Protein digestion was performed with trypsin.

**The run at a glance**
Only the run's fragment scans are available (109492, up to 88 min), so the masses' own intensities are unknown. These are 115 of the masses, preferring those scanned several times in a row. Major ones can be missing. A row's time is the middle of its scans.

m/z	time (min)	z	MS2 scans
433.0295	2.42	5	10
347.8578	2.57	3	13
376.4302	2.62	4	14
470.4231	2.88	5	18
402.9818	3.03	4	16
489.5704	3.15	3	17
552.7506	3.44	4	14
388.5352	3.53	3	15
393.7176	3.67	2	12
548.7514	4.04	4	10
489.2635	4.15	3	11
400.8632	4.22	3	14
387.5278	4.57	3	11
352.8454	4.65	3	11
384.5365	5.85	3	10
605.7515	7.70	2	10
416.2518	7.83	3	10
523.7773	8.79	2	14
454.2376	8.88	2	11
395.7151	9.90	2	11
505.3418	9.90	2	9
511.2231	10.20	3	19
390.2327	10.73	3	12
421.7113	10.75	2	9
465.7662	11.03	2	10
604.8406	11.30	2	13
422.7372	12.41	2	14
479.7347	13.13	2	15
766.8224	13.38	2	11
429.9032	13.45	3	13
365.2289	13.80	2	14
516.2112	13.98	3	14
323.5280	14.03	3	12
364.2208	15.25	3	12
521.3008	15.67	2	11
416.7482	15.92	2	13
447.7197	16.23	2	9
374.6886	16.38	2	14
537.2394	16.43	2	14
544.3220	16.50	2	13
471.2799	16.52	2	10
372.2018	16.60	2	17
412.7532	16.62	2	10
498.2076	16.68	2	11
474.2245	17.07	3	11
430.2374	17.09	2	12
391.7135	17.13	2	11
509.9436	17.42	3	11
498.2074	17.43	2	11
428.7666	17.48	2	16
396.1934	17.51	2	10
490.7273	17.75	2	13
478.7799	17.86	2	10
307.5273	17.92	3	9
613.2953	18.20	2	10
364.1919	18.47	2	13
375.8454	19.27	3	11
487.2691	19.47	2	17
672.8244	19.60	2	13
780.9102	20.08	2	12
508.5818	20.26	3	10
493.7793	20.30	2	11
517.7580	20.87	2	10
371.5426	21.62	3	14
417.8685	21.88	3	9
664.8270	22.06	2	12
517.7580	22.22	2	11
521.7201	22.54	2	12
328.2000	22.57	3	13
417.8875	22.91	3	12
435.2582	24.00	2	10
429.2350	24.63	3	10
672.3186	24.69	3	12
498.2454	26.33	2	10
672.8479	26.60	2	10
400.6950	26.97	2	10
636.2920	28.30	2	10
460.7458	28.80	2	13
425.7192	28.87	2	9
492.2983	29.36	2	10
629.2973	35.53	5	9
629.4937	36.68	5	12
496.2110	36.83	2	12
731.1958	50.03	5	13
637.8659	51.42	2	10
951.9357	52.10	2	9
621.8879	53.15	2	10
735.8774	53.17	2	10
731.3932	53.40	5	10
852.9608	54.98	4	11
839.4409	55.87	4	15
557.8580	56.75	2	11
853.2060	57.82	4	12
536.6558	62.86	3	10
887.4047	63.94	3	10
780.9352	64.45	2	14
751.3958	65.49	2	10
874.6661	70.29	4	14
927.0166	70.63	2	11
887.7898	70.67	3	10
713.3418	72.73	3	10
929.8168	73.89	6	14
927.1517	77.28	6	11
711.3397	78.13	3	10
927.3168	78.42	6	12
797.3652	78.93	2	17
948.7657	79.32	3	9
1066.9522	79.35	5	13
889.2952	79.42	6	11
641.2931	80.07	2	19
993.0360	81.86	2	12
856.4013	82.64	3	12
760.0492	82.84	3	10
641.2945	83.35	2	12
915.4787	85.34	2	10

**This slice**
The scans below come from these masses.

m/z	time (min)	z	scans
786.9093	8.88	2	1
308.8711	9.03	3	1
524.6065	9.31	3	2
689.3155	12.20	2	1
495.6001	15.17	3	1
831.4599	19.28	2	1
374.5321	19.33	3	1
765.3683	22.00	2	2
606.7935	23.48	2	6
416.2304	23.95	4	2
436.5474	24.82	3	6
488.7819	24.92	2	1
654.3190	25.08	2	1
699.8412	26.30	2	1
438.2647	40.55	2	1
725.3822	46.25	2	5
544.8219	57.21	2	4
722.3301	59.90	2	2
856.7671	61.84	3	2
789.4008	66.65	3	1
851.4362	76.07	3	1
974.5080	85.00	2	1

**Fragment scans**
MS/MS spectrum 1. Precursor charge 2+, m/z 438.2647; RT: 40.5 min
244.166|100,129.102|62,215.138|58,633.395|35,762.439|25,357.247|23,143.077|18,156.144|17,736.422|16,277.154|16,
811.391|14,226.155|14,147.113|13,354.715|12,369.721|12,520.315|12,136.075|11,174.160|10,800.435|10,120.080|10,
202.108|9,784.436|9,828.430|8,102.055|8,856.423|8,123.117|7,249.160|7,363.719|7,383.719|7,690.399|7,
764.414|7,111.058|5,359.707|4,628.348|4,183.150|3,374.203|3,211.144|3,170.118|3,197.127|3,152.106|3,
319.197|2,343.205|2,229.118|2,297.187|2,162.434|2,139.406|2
Interpreted peaks:
ion	m/z
y1	147.11
y2	244.17
y3	357.25
y4	520.32
y5	633.40
y6	762.44
y1-H2O	129.10
y2-H2O	226.16
a2	215.14
internal-LP-CO	183.15
internal-LP	211.14
internal-LY-CO	249.16
internal-LY	277.15
Imm-E	102.06
Imm-Y	136.08
Best candidate: LELYLPK (confidence 98%)

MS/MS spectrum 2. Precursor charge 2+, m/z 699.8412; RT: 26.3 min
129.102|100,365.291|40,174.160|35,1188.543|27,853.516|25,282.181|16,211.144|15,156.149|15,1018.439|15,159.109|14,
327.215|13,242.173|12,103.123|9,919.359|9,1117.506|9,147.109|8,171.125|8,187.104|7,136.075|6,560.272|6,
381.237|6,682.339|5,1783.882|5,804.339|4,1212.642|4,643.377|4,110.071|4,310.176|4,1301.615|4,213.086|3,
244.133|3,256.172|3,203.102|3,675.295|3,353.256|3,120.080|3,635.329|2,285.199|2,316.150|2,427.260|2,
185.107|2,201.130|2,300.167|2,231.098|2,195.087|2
Interpreted peaks:
ion	m/z
y2	310.18
y4	560.27
y5	675.30
y6	804.34
y7	919.36
y8	1018.44
y9	1117.51
y10	1188.54
y11	1301.62
b2	211.14
b3	282.18
y1-H2O	129.10
Imm-Y	136.08
Best candidate: PIAVVDEDSYYK (confidence 99%)

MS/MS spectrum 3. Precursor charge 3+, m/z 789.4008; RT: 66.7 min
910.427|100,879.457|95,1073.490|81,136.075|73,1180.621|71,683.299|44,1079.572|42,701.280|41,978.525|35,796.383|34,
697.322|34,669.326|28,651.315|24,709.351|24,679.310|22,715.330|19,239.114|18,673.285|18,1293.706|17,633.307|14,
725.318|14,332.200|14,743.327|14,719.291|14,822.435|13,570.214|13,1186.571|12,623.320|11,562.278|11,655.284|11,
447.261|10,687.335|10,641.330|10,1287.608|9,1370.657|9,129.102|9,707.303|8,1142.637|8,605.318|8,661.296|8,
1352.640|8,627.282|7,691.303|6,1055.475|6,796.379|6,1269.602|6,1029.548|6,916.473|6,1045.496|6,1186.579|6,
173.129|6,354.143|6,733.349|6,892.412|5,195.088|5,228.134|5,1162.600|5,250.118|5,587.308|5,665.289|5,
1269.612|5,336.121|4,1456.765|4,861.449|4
Interpreted peaks:
ion	m/z
y5	562.28
y6	709.35
y7	822.44
y8	879.46
y9	978.53
y10	1079.57
y11	1180.62
y12	1293.71
y13	1456.77
b2	239.11
b3	354.14
b5	570.21
b6	683.30
b7	796.38
b8	910.43
b9	1073.49
b10	1186.57
y1-H2O	129.10
y8-H2O	861.45
y11-H2O	1162.60
b6-H2O	665.29
b8-H2O	892.41
b9-H2O	1055.48
b11-H2O	1269.61
b12-H2O	1370.66
a9	1045.50
internal-LN	228.13
Imm-Y	136.08
Best candidate: THDTDILNYLTTVGLFDDGKK (confidence 99%)

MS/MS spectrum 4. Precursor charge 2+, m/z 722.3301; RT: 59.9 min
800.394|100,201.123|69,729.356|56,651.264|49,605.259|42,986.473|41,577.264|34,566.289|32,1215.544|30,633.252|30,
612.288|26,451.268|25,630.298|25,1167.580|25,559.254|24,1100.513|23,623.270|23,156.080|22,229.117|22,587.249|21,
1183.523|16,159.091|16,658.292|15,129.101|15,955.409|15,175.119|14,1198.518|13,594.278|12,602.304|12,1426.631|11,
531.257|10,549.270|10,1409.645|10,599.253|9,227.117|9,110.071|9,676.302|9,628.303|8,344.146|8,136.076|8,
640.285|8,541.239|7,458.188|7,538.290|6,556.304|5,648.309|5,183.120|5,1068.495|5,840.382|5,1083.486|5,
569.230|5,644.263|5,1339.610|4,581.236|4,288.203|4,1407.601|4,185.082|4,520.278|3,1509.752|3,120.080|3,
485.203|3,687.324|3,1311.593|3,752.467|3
Interpreted peaks:
ion	m/z
y1	175.12
y2	288.20
y3	451.27
y4	566.29
y5	729.36
y6	800.39
y7	986.47
y8	1100.51
y9	1215.54
b2	229.12
b3	344.15
b4	458.19
b5	644.26
y4-NH3	549.27
y8-NH3	1083.49
y9-NH3	1198.52
y10-NH3	1311.59
a2	201.12
Imm-Y	136.08
Imm-W	159.09
Best candidate: DLN(deam)NWAYDYLR (confidence 99%)

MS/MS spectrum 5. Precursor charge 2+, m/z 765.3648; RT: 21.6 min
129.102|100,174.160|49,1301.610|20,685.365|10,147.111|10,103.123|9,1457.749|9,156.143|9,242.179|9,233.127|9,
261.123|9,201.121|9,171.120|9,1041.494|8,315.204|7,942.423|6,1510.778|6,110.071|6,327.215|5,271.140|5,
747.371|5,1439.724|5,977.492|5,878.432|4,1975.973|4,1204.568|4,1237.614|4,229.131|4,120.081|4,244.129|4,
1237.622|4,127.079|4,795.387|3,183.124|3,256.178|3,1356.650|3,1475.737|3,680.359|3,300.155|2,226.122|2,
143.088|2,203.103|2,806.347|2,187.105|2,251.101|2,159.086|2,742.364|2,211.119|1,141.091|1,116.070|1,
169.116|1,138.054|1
Interpreted peaks:
ion	m/z
y1	147.11
y3	315.20
y6	680.36
y7	795.39
y8	942.42
y9	1041.49
y10	1204.57
y11	1301.61
y1-H2O	129.10
y8-CH4SO	878.43
y9-CH4SO	977.49
y11-CH4SO	1237.61
a2	201.12
Best candidate: EVPYVM(ox)DTTYPAK (confidence 99%)

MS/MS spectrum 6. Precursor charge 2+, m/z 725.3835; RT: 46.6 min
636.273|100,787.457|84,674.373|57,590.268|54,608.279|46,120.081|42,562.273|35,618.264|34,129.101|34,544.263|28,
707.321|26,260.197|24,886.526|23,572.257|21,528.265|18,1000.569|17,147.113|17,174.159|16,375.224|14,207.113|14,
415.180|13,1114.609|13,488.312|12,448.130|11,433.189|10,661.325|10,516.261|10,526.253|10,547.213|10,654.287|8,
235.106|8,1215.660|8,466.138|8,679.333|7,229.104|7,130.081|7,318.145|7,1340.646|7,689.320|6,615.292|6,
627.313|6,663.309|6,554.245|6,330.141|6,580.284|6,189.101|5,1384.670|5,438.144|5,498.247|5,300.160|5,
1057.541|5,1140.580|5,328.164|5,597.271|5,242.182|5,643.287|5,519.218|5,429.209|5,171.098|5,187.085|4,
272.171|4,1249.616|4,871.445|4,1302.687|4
Interpreted peaks:
ion	m/z
y1	147.11
y2	260.20
y3	375.22
y4	488.31
y6	674.37
y7	787.46
y8	886.53
y9	1000.57
y10	1114.61
y11	1215.66
y12	1302.69
b2	235.11
b6	663.31
b3-H2O	318.15
b5-NH3	547.21
b10-H2O	1057.54
a2	207.11
internal-NNV	328.16
internal-TNN	330.14
internal-GEID	415.18
internal-TNNV	429.21
Imm-F	120.08
Best candidate: FSTNNVIGEIDIK (confidence 99%)

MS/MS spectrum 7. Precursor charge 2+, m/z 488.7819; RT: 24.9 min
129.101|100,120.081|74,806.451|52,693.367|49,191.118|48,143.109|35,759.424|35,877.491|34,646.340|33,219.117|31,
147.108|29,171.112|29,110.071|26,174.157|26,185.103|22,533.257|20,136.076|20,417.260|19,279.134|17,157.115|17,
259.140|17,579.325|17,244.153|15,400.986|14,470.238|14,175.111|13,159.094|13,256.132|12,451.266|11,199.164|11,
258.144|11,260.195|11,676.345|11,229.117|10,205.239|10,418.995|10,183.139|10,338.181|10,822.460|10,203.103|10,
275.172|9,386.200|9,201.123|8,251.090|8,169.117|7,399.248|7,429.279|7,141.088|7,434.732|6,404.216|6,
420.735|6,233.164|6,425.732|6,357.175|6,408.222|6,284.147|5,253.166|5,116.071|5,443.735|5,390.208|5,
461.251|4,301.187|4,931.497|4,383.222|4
Interpreted peaks:
ion	m/z
y2	338.18
y3	451.27
y4	579.33
y5	693.37
y6	806.45
y7	877.49
b2	171.11
y5-NH3	676.35
Imm-Y	136.08
Best candidate: VALNQLYR (confidence 99%)

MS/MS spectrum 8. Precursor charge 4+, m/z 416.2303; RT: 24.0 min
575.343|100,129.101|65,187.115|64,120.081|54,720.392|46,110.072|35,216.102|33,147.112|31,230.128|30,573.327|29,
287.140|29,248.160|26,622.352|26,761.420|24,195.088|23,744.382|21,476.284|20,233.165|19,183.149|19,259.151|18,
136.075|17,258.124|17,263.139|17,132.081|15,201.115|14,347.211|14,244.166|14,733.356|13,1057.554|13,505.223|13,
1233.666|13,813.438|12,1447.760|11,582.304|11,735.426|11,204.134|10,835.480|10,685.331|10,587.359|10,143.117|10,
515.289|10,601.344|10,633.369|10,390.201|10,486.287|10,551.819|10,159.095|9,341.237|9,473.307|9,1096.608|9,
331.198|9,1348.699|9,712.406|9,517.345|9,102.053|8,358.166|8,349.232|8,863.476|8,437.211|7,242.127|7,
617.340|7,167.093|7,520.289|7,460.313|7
Interpreted peaks:
ion	m/z
y4	476.28
y5	575.34
y6	712.41
y9 2+	520.29
y10	1096.61
y11	1233.67
y11 2+	617.34
y12	1348.70
y13	1447.76
b14 2+	744.38
y4-NH3 2+	230.13
Imm-H	110.07
Best candidate: TIVN(deam)HGDVLHVSTLR (confidence 90%)

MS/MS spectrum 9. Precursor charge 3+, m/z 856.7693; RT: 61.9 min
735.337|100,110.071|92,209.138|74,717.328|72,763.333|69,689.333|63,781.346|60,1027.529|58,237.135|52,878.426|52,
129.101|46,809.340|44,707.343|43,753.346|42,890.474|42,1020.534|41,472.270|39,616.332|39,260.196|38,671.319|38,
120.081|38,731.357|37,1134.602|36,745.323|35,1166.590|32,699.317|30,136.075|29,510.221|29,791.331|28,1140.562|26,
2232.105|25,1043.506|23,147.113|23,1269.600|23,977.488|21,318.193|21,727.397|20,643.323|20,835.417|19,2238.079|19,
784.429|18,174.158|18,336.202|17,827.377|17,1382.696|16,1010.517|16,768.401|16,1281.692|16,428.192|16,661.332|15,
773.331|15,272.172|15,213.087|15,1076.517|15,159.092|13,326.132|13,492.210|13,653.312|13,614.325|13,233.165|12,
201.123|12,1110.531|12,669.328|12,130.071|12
Interpreted peaks:
ion	m/z
y2	272.17
y5	614.33
y6	727.40
y7	890.47
y8	1027.53
y18 2+	1043.51
y20 2+	1166.59
b2	237.14
b3	336.20
b6	669.33
b7	768.40
b9	1010.52
y14-H2O 2+	835.42
b3-H2O	318.19
b20-NH3 2+	1140.56
a2	209.14
Imm-H	110.07
Imm-F	120.08
Imm-Y	136.08
Best candidate: HVVFGEVLEGM(ox)DIVHYIENVPR (confidence 99%)

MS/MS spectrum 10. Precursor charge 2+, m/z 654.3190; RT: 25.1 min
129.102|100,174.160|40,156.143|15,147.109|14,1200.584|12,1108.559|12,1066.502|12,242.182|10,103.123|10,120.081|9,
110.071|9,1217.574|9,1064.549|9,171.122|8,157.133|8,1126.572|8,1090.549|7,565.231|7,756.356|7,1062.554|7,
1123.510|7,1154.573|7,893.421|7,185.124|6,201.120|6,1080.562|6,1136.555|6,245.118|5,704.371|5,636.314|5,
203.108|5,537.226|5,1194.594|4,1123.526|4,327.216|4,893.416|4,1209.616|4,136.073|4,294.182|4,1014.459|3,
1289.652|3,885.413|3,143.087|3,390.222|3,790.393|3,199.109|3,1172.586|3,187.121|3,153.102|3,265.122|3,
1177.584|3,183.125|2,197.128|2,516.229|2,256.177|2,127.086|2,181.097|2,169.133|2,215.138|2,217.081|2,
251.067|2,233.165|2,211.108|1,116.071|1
Interpreted peaks:
ion	m/z
y2	294.18
y6	756.36
y7	893.42
y9	1123.51
b8	885.41
b9	1014.46
y1-H2O	129.10
a2	157.13
Imm-H	110.07
Imm-F	120.08
Best candidate: AITEHFADEFK (confidence 55%); else something else (confidence 45%)

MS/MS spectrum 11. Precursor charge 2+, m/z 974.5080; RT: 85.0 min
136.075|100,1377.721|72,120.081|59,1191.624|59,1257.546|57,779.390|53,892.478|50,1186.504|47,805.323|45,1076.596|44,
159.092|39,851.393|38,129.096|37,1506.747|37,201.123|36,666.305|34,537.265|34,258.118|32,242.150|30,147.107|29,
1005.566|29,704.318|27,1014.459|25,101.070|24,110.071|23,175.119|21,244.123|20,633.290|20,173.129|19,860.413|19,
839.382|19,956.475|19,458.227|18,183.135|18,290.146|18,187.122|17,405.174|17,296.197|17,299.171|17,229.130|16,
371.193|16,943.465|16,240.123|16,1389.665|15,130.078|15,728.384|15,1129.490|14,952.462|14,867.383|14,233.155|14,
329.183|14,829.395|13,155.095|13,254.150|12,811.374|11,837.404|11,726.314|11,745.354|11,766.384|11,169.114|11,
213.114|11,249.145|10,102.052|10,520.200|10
Interpreted peaks:
ion	m/z
y4	537.27
y5	666.31
y6	779.39
y7	892.48
y8	1005.57
y9	1076.60
y10	1191.62
y11	1377.72
y12	1506.75
b2	201.12
b8	943.47
y12-NH3 2+	745.35
b3-H2O	296.20
a2	173.13
internal-SLQ	329.18
internal-LQE	371.19
internal-SLQE	458.23
internal-ENFE	520.20
Imm-Q	101.07
Imm-F	120.08
Imm-W	159.09
Best candidate: ISLQEWDALLLENFEK (confidence 99%)

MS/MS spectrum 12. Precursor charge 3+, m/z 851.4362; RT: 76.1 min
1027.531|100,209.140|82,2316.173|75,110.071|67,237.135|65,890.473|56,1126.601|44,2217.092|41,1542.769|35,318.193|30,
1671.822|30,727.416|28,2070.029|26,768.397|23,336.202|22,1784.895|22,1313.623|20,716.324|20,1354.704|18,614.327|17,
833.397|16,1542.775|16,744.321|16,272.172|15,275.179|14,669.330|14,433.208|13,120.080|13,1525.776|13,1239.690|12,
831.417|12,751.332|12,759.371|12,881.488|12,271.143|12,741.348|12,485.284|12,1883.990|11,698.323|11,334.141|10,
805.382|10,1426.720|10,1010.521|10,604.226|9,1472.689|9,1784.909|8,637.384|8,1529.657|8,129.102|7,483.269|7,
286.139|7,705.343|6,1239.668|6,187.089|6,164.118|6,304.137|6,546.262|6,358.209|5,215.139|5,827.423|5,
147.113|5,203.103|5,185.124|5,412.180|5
Against scan 9, this peptide measures about 16.00 Da lighter. Shared peaks include that scan's b3, b6, b7, b9, y2, y5, y7 and y8.
Interpreted peaks:
ion	m/z
y2	272.17
y4	485.28
y5	614.33
y6	727.42
y7	890.47
y8	1027.53
y9	1126.60
y10	1239.69
y11	1354.70
y13	1542.78
y14	1671.82
y15	1784.90
y16	1883.99
y18	2070.03
y19	2217.09
y20	2316.17
b2	237.14
b3	336.20
b4	483.27
b6	669.33
b7	768.40
b8	881.49
b9	1010.52
b12	1313.62
b13	1426.72
b14	1525.78
b3-H2O	318.19
a2	209.14
internal-GEV	286.14
internal-FGE	334.14
internal-VFGE	433.21
Imm-H	110.07
Imm-F	120.08
Best candidate: HVVFGEVLEGMDIVHYIENVPR (confidence 99%)

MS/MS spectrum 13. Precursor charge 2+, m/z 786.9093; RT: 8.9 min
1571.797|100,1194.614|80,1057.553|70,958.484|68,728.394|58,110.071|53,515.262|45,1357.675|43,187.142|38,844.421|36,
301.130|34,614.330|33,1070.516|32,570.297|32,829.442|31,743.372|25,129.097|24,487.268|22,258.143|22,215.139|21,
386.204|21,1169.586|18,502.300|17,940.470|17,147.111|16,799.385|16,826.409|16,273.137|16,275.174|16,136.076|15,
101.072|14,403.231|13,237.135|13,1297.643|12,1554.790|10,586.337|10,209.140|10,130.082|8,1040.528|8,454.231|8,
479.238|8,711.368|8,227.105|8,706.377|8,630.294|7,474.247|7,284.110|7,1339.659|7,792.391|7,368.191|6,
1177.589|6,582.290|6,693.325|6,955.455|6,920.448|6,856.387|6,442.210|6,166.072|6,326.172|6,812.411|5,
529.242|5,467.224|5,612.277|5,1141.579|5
Interpreted peaks:
ion	m/z
y1	147.11
y2	275.17
y3	403.23
y4	502.30
y6	728.39
y7	829.44
y8	958.48
y9	1057.55
y10	1194.61
y11	1357.68
b2	215.14
b4	515.26
b5	614.33
b6	743.37
b7	844.42
b9	1070.52
b10	1169.59
b11	1297.64
y2-NH3	258.14
y3-NH3	386.20
y6-NH3	711.37
y7-NH3	812.41
y8-H2O	940.47
y9-NH3	1040.53
y10-NH3	1177.59
y11-H2O	1339.66
b7-H2O	826.41
a2	187.14
a4	487.27
a5	586.34
internal-HV-CO	209.14
internal-PE	227.11
internal-HV	237.14
internal-YH-CO	273.14
internal-YH	301.13
internal-PEV	326.17
internal-PEVQ	454.23
internal-HVET	467.22
internal-YHVE	529.24
internal-PEVQQ	582.29
Imm-Q	101.07
Imm-H	110.07
Imm-Y	136.08
Best candidate: TIYHVETPEVQQK at M+1 (confidence 99%)

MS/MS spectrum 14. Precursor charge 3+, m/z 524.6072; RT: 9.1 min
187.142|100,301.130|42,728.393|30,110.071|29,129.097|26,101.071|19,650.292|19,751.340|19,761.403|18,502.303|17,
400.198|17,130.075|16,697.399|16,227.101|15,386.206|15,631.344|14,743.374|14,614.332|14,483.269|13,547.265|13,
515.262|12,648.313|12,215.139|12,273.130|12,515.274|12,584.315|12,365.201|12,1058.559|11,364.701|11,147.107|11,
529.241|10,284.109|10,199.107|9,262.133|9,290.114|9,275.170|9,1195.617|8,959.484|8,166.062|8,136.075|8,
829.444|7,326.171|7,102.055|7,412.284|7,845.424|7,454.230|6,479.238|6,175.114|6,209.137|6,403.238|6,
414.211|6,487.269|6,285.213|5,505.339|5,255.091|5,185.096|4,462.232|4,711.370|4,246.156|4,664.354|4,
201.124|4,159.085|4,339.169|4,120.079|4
Interpreted peaks:
ion	m/z
y2	275.17
y3	403.24
y4	502.30
y5	631.34
y6	728.39
y6 2+	364.70
y7	829.44
b2	215.14
b4	515.26
b5	614.33
b6	743.37
y3-NH3	386.21
y6-NH3	711.37
b8-H2O 2+	462.23
a2	187.14
a4	487.27
internal-PEV	326.17
internal-YHV	400.20
internal-IYH	414.21
internal-PEVQ	454.23
internal-YHVE	529.24
Imm-Q	101.07
Imm-E	102.06
Imm-H	110.07
Imm-Y	136.08
Best candidate: TIYHVETPEVQQK (confidence 99%)

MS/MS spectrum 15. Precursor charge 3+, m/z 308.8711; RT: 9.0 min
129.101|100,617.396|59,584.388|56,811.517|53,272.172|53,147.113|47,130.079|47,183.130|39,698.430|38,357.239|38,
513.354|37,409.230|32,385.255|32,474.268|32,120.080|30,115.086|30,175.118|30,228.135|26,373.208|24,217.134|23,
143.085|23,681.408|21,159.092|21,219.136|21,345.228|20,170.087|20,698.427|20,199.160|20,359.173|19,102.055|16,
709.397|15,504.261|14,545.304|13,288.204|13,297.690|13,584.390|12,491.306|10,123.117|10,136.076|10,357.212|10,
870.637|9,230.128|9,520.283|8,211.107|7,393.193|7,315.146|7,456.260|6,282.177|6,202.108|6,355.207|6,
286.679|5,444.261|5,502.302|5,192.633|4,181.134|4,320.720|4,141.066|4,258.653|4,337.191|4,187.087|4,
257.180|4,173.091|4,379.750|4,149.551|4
Interpreted peaks:
ion	m/z
y1	175.12
y2	272.17
y3	385.26
y4	513.35
y4 2+	257.18
y5	584.39
y6	698.43
y7	811.52
y6-NH3	681.41
Best candidate: LLNAKIPR (confidence 99%)

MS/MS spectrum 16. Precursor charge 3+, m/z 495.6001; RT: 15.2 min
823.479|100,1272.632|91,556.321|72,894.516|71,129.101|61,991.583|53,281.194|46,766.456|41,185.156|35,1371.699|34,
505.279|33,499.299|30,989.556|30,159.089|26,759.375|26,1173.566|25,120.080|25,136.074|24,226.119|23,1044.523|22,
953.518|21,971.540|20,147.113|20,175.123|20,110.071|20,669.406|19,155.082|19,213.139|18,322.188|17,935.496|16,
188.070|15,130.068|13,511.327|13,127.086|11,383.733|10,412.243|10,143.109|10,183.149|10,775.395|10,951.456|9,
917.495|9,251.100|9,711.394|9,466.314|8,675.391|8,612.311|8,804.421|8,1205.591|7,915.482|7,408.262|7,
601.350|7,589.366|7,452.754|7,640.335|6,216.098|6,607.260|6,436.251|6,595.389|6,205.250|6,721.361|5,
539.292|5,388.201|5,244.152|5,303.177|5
Interpreted peaks:
ion	m/z
y2	322.19
y3 2+	226.12
y6	759.38
y7	915.48
y8	1044.52
y9	1173.57
y10	1272.63
y11	1371.70
Imm-F	120.08
Best candidate: IVVEERPPNEFR (confidence 99%)

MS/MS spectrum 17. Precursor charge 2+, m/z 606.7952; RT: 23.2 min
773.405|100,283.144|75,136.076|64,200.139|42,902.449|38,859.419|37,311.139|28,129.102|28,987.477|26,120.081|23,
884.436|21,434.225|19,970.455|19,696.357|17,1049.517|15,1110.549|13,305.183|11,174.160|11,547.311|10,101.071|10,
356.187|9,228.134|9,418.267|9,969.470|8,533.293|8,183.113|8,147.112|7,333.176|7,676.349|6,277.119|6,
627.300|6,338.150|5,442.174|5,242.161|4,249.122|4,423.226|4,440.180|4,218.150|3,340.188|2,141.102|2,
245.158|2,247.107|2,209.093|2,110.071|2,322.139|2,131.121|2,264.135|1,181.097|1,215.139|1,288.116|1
Interpreted peaks:
ion	m/z
y1	147.11
y3	333.18
y4	434.23
y5	547.31
y6	676.35
y7	773.41
y8	902.45
y9	1049.52
b2	311.14
b3	440.18
y1-H2O	129.10
y8-H2O	884.44
a2	283.14
internal-IT	215.14
internal-FE-CO	249.12
internal-FE	277.12
internal-PEI	340.19
internal-PEITGE	627.30
Imm-F	120.08
Imm-Y	136.08
Best candidate: YFEPEITGEK (confidence 99%)

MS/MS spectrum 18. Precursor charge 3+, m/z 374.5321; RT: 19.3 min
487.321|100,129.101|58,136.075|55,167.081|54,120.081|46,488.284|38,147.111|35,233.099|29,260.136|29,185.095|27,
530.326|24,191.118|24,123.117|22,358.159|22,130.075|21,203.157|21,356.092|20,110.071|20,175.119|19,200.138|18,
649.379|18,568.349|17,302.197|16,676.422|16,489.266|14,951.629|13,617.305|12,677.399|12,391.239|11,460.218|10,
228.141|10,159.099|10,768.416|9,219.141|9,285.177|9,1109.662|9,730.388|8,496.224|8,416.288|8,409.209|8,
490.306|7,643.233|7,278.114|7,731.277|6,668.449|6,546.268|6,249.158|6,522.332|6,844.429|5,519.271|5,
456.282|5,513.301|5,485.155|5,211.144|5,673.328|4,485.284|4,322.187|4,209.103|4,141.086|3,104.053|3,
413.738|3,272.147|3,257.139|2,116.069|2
Interpreted peaks:
ion	m/z
y1	147.11
y3	409.21
y4	546.27
y5	617.31
y6	730.39
y7	844.43
y1-H2O	129.10
a2	249.16
Imm-H	110.07
Imm-F	120.08
Imm-Y	136.08
Best candidate: IYNLAHFDK at M+1 (confidence 95%)

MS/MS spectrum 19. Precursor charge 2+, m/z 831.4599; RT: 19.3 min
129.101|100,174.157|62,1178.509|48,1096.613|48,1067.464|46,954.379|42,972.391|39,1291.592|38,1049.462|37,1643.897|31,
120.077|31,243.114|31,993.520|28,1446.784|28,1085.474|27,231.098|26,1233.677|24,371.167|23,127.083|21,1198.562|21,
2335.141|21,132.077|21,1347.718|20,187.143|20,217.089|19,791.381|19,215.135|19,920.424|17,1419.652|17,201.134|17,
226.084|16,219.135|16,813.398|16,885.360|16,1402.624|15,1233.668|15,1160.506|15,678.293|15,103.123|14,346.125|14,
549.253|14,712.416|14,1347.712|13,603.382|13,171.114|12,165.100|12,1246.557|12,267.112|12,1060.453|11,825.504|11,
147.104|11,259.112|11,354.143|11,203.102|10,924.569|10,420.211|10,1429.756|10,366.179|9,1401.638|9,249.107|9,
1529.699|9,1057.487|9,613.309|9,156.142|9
Interpreted peaks:
ion	m/z
y6	712.42
y7	825.50
y8	924.57
y10	1096.61
y11	1233.67
y12	1347.71
y13	1446.78
b2	215.14
y13-NH3	1429.76
a2	187.14
Best candidate: TIVNHGDVLHVSTLR at M+1 (confidence 90%)

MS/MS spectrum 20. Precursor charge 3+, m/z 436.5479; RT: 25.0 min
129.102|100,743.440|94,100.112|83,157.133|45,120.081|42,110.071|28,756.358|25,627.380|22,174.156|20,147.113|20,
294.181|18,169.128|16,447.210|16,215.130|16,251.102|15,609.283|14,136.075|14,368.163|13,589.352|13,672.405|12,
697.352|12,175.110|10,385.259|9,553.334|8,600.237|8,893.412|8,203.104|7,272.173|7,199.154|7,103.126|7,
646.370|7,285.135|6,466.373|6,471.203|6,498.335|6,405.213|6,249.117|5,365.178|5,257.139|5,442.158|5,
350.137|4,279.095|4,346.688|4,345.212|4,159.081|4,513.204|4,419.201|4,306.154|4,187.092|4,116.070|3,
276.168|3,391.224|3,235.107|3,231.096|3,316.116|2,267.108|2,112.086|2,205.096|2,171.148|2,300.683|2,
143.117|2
Interpreted peaks:
ion	m/z
y1	147.11
y2	294.18
y5	609.28
y6	756.36
y7	893.41
y7 2+	447.21
y1-H2O	129.10
y2-H2O	276.17
y3-H2O	405.21
a2	157.13
internal-ADE	316.12
Imm-H	110.07
Imm-F	120.08
Best candidate: AITEHFADEFK (confidence 85%); else something else (confidence 15%)

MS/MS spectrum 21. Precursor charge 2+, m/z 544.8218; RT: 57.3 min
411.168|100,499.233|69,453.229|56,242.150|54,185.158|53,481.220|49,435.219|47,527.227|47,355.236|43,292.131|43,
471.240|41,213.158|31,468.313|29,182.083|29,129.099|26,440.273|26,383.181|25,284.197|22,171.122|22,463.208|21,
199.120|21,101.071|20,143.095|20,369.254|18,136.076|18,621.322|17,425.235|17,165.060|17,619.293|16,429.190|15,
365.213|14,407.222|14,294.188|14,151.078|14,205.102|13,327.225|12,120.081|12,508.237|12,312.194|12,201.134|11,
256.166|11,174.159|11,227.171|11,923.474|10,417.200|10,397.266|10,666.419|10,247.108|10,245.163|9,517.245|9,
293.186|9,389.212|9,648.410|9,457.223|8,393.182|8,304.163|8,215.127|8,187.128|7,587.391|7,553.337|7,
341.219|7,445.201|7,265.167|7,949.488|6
Interpreted peaks:
ion	m/z
y1	182.08
y5	621.32
b2	213.16
b3	284.20
b4	355.24
b5	468.31
b7	666.42
y2-H2O	292.13
b7-H2O	648.41
Imm-Q	101.07
Imm-Y	136.08
Best candidate: IVAALPTIQY (confidence 99%)

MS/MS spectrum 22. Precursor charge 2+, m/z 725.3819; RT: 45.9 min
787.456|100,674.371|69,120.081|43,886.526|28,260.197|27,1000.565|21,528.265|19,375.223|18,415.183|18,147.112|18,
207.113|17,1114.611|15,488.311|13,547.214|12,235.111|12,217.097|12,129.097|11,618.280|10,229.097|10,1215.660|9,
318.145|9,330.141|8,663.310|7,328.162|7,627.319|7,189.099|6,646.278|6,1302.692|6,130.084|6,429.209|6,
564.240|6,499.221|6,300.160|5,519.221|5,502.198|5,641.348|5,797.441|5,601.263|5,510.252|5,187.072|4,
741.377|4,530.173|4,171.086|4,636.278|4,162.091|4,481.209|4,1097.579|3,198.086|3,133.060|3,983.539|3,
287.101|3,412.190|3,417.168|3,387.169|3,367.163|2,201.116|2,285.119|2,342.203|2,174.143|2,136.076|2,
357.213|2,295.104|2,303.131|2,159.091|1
Same precursor as scan 6. The peaks in common include scan 6's y4, y6, y7, y8, y9, y10, y11 and y12.
Interpreted peaks:
ion	m/z
y1	147.11
y2	260.20
y3	375.22
y4	488.31
y6	674.37
y7	787.46
y8	886.53
y9	1000.57
y10	1114.61
y11	1215.66
y12	1302.69
b2	235.11
b5	564.24
b6	663.31
y1-NH3	130.08
y3-H2O	357.21
y9-NH3	983.54
y10-NH3	1097.58
b2-H2O	217.10
b3-H2O	318.15
b5-NH3	547.21
b6-NH3	646.28
a2	207.11
internal-GE	187.07
internal-STN-H2O	285.12
internal-STN	303.13
internal-NNV	328.16
internal-TNN	330.14
internal-IDI	342.20
internal-GEID	415.18
internal-TNNV	429.21
Imm-F	120.08
Best candidate: FSTNNVIGEIDIK (confidence 99%)

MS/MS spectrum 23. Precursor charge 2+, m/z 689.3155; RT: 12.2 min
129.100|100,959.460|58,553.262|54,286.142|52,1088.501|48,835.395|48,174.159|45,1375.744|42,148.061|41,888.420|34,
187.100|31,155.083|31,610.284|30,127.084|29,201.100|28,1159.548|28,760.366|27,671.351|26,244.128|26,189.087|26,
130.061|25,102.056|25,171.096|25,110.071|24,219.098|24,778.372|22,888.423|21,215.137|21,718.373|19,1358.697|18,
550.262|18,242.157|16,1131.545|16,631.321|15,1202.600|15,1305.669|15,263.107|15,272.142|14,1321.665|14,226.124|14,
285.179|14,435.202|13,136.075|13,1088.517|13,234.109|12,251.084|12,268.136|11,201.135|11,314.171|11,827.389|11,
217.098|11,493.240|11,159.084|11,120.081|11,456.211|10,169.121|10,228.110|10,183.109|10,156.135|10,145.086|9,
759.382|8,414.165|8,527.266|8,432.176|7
Interpreted peaks:
ion	m/z
y1	148.06
y2	219.10
b3	435.20
b5	631.32
b6	760.37
b7	888.42
b8	959.46
b9	1088.50
b10	1159.55
a10	1131.55
Imm-E	102.06
Imm-Y	136.08
Best candidate: DYRPVEQAEAAE (confidence 99%)

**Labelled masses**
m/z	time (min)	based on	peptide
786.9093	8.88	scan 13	TIYHVETPEVQQK at M+1
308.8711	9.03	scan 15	LLNAKIPR
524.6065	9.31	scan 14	TIYHVETPEVQQK
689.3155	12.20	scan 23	DYRPVEQAEAAE
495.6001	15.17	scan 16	IVVEERPPNEFR
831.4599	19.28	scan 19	TIVNHGDVLHVSTLR at M+1
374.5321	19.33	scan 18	IYNLAHFDK at M+1
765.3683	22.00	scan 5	EVPYVM(ox)DTTYPAK
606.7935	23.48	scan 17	YFEPEITGEK
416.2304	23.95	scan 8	TIVN(deam)HGDVLHVSTLR
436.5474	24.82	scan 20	AITEHFADEFK
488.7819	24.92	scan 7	VALNQLYR
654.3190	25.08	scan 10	AITEHFADEFK (uncertain)
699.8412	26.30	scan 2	PIAVVDEDSYYK
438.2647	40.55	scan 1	LELYLPK
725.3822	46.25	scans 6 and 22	FSTNNVIGEIDIK
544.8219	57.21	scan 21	IVAALPTIQY
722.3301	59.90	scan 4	DLN(deam)NWAYDYLR
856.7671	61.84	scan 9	HVVFGEVLEGM(ox)DIVHYIENVPR
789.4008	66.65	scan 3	THDTDILNYLTTVGLFDDGKK
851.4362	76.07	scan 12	HVVFGEVLEGMDIVHYIENVPR
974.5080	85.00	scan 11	ISLQEWDALLLENFEK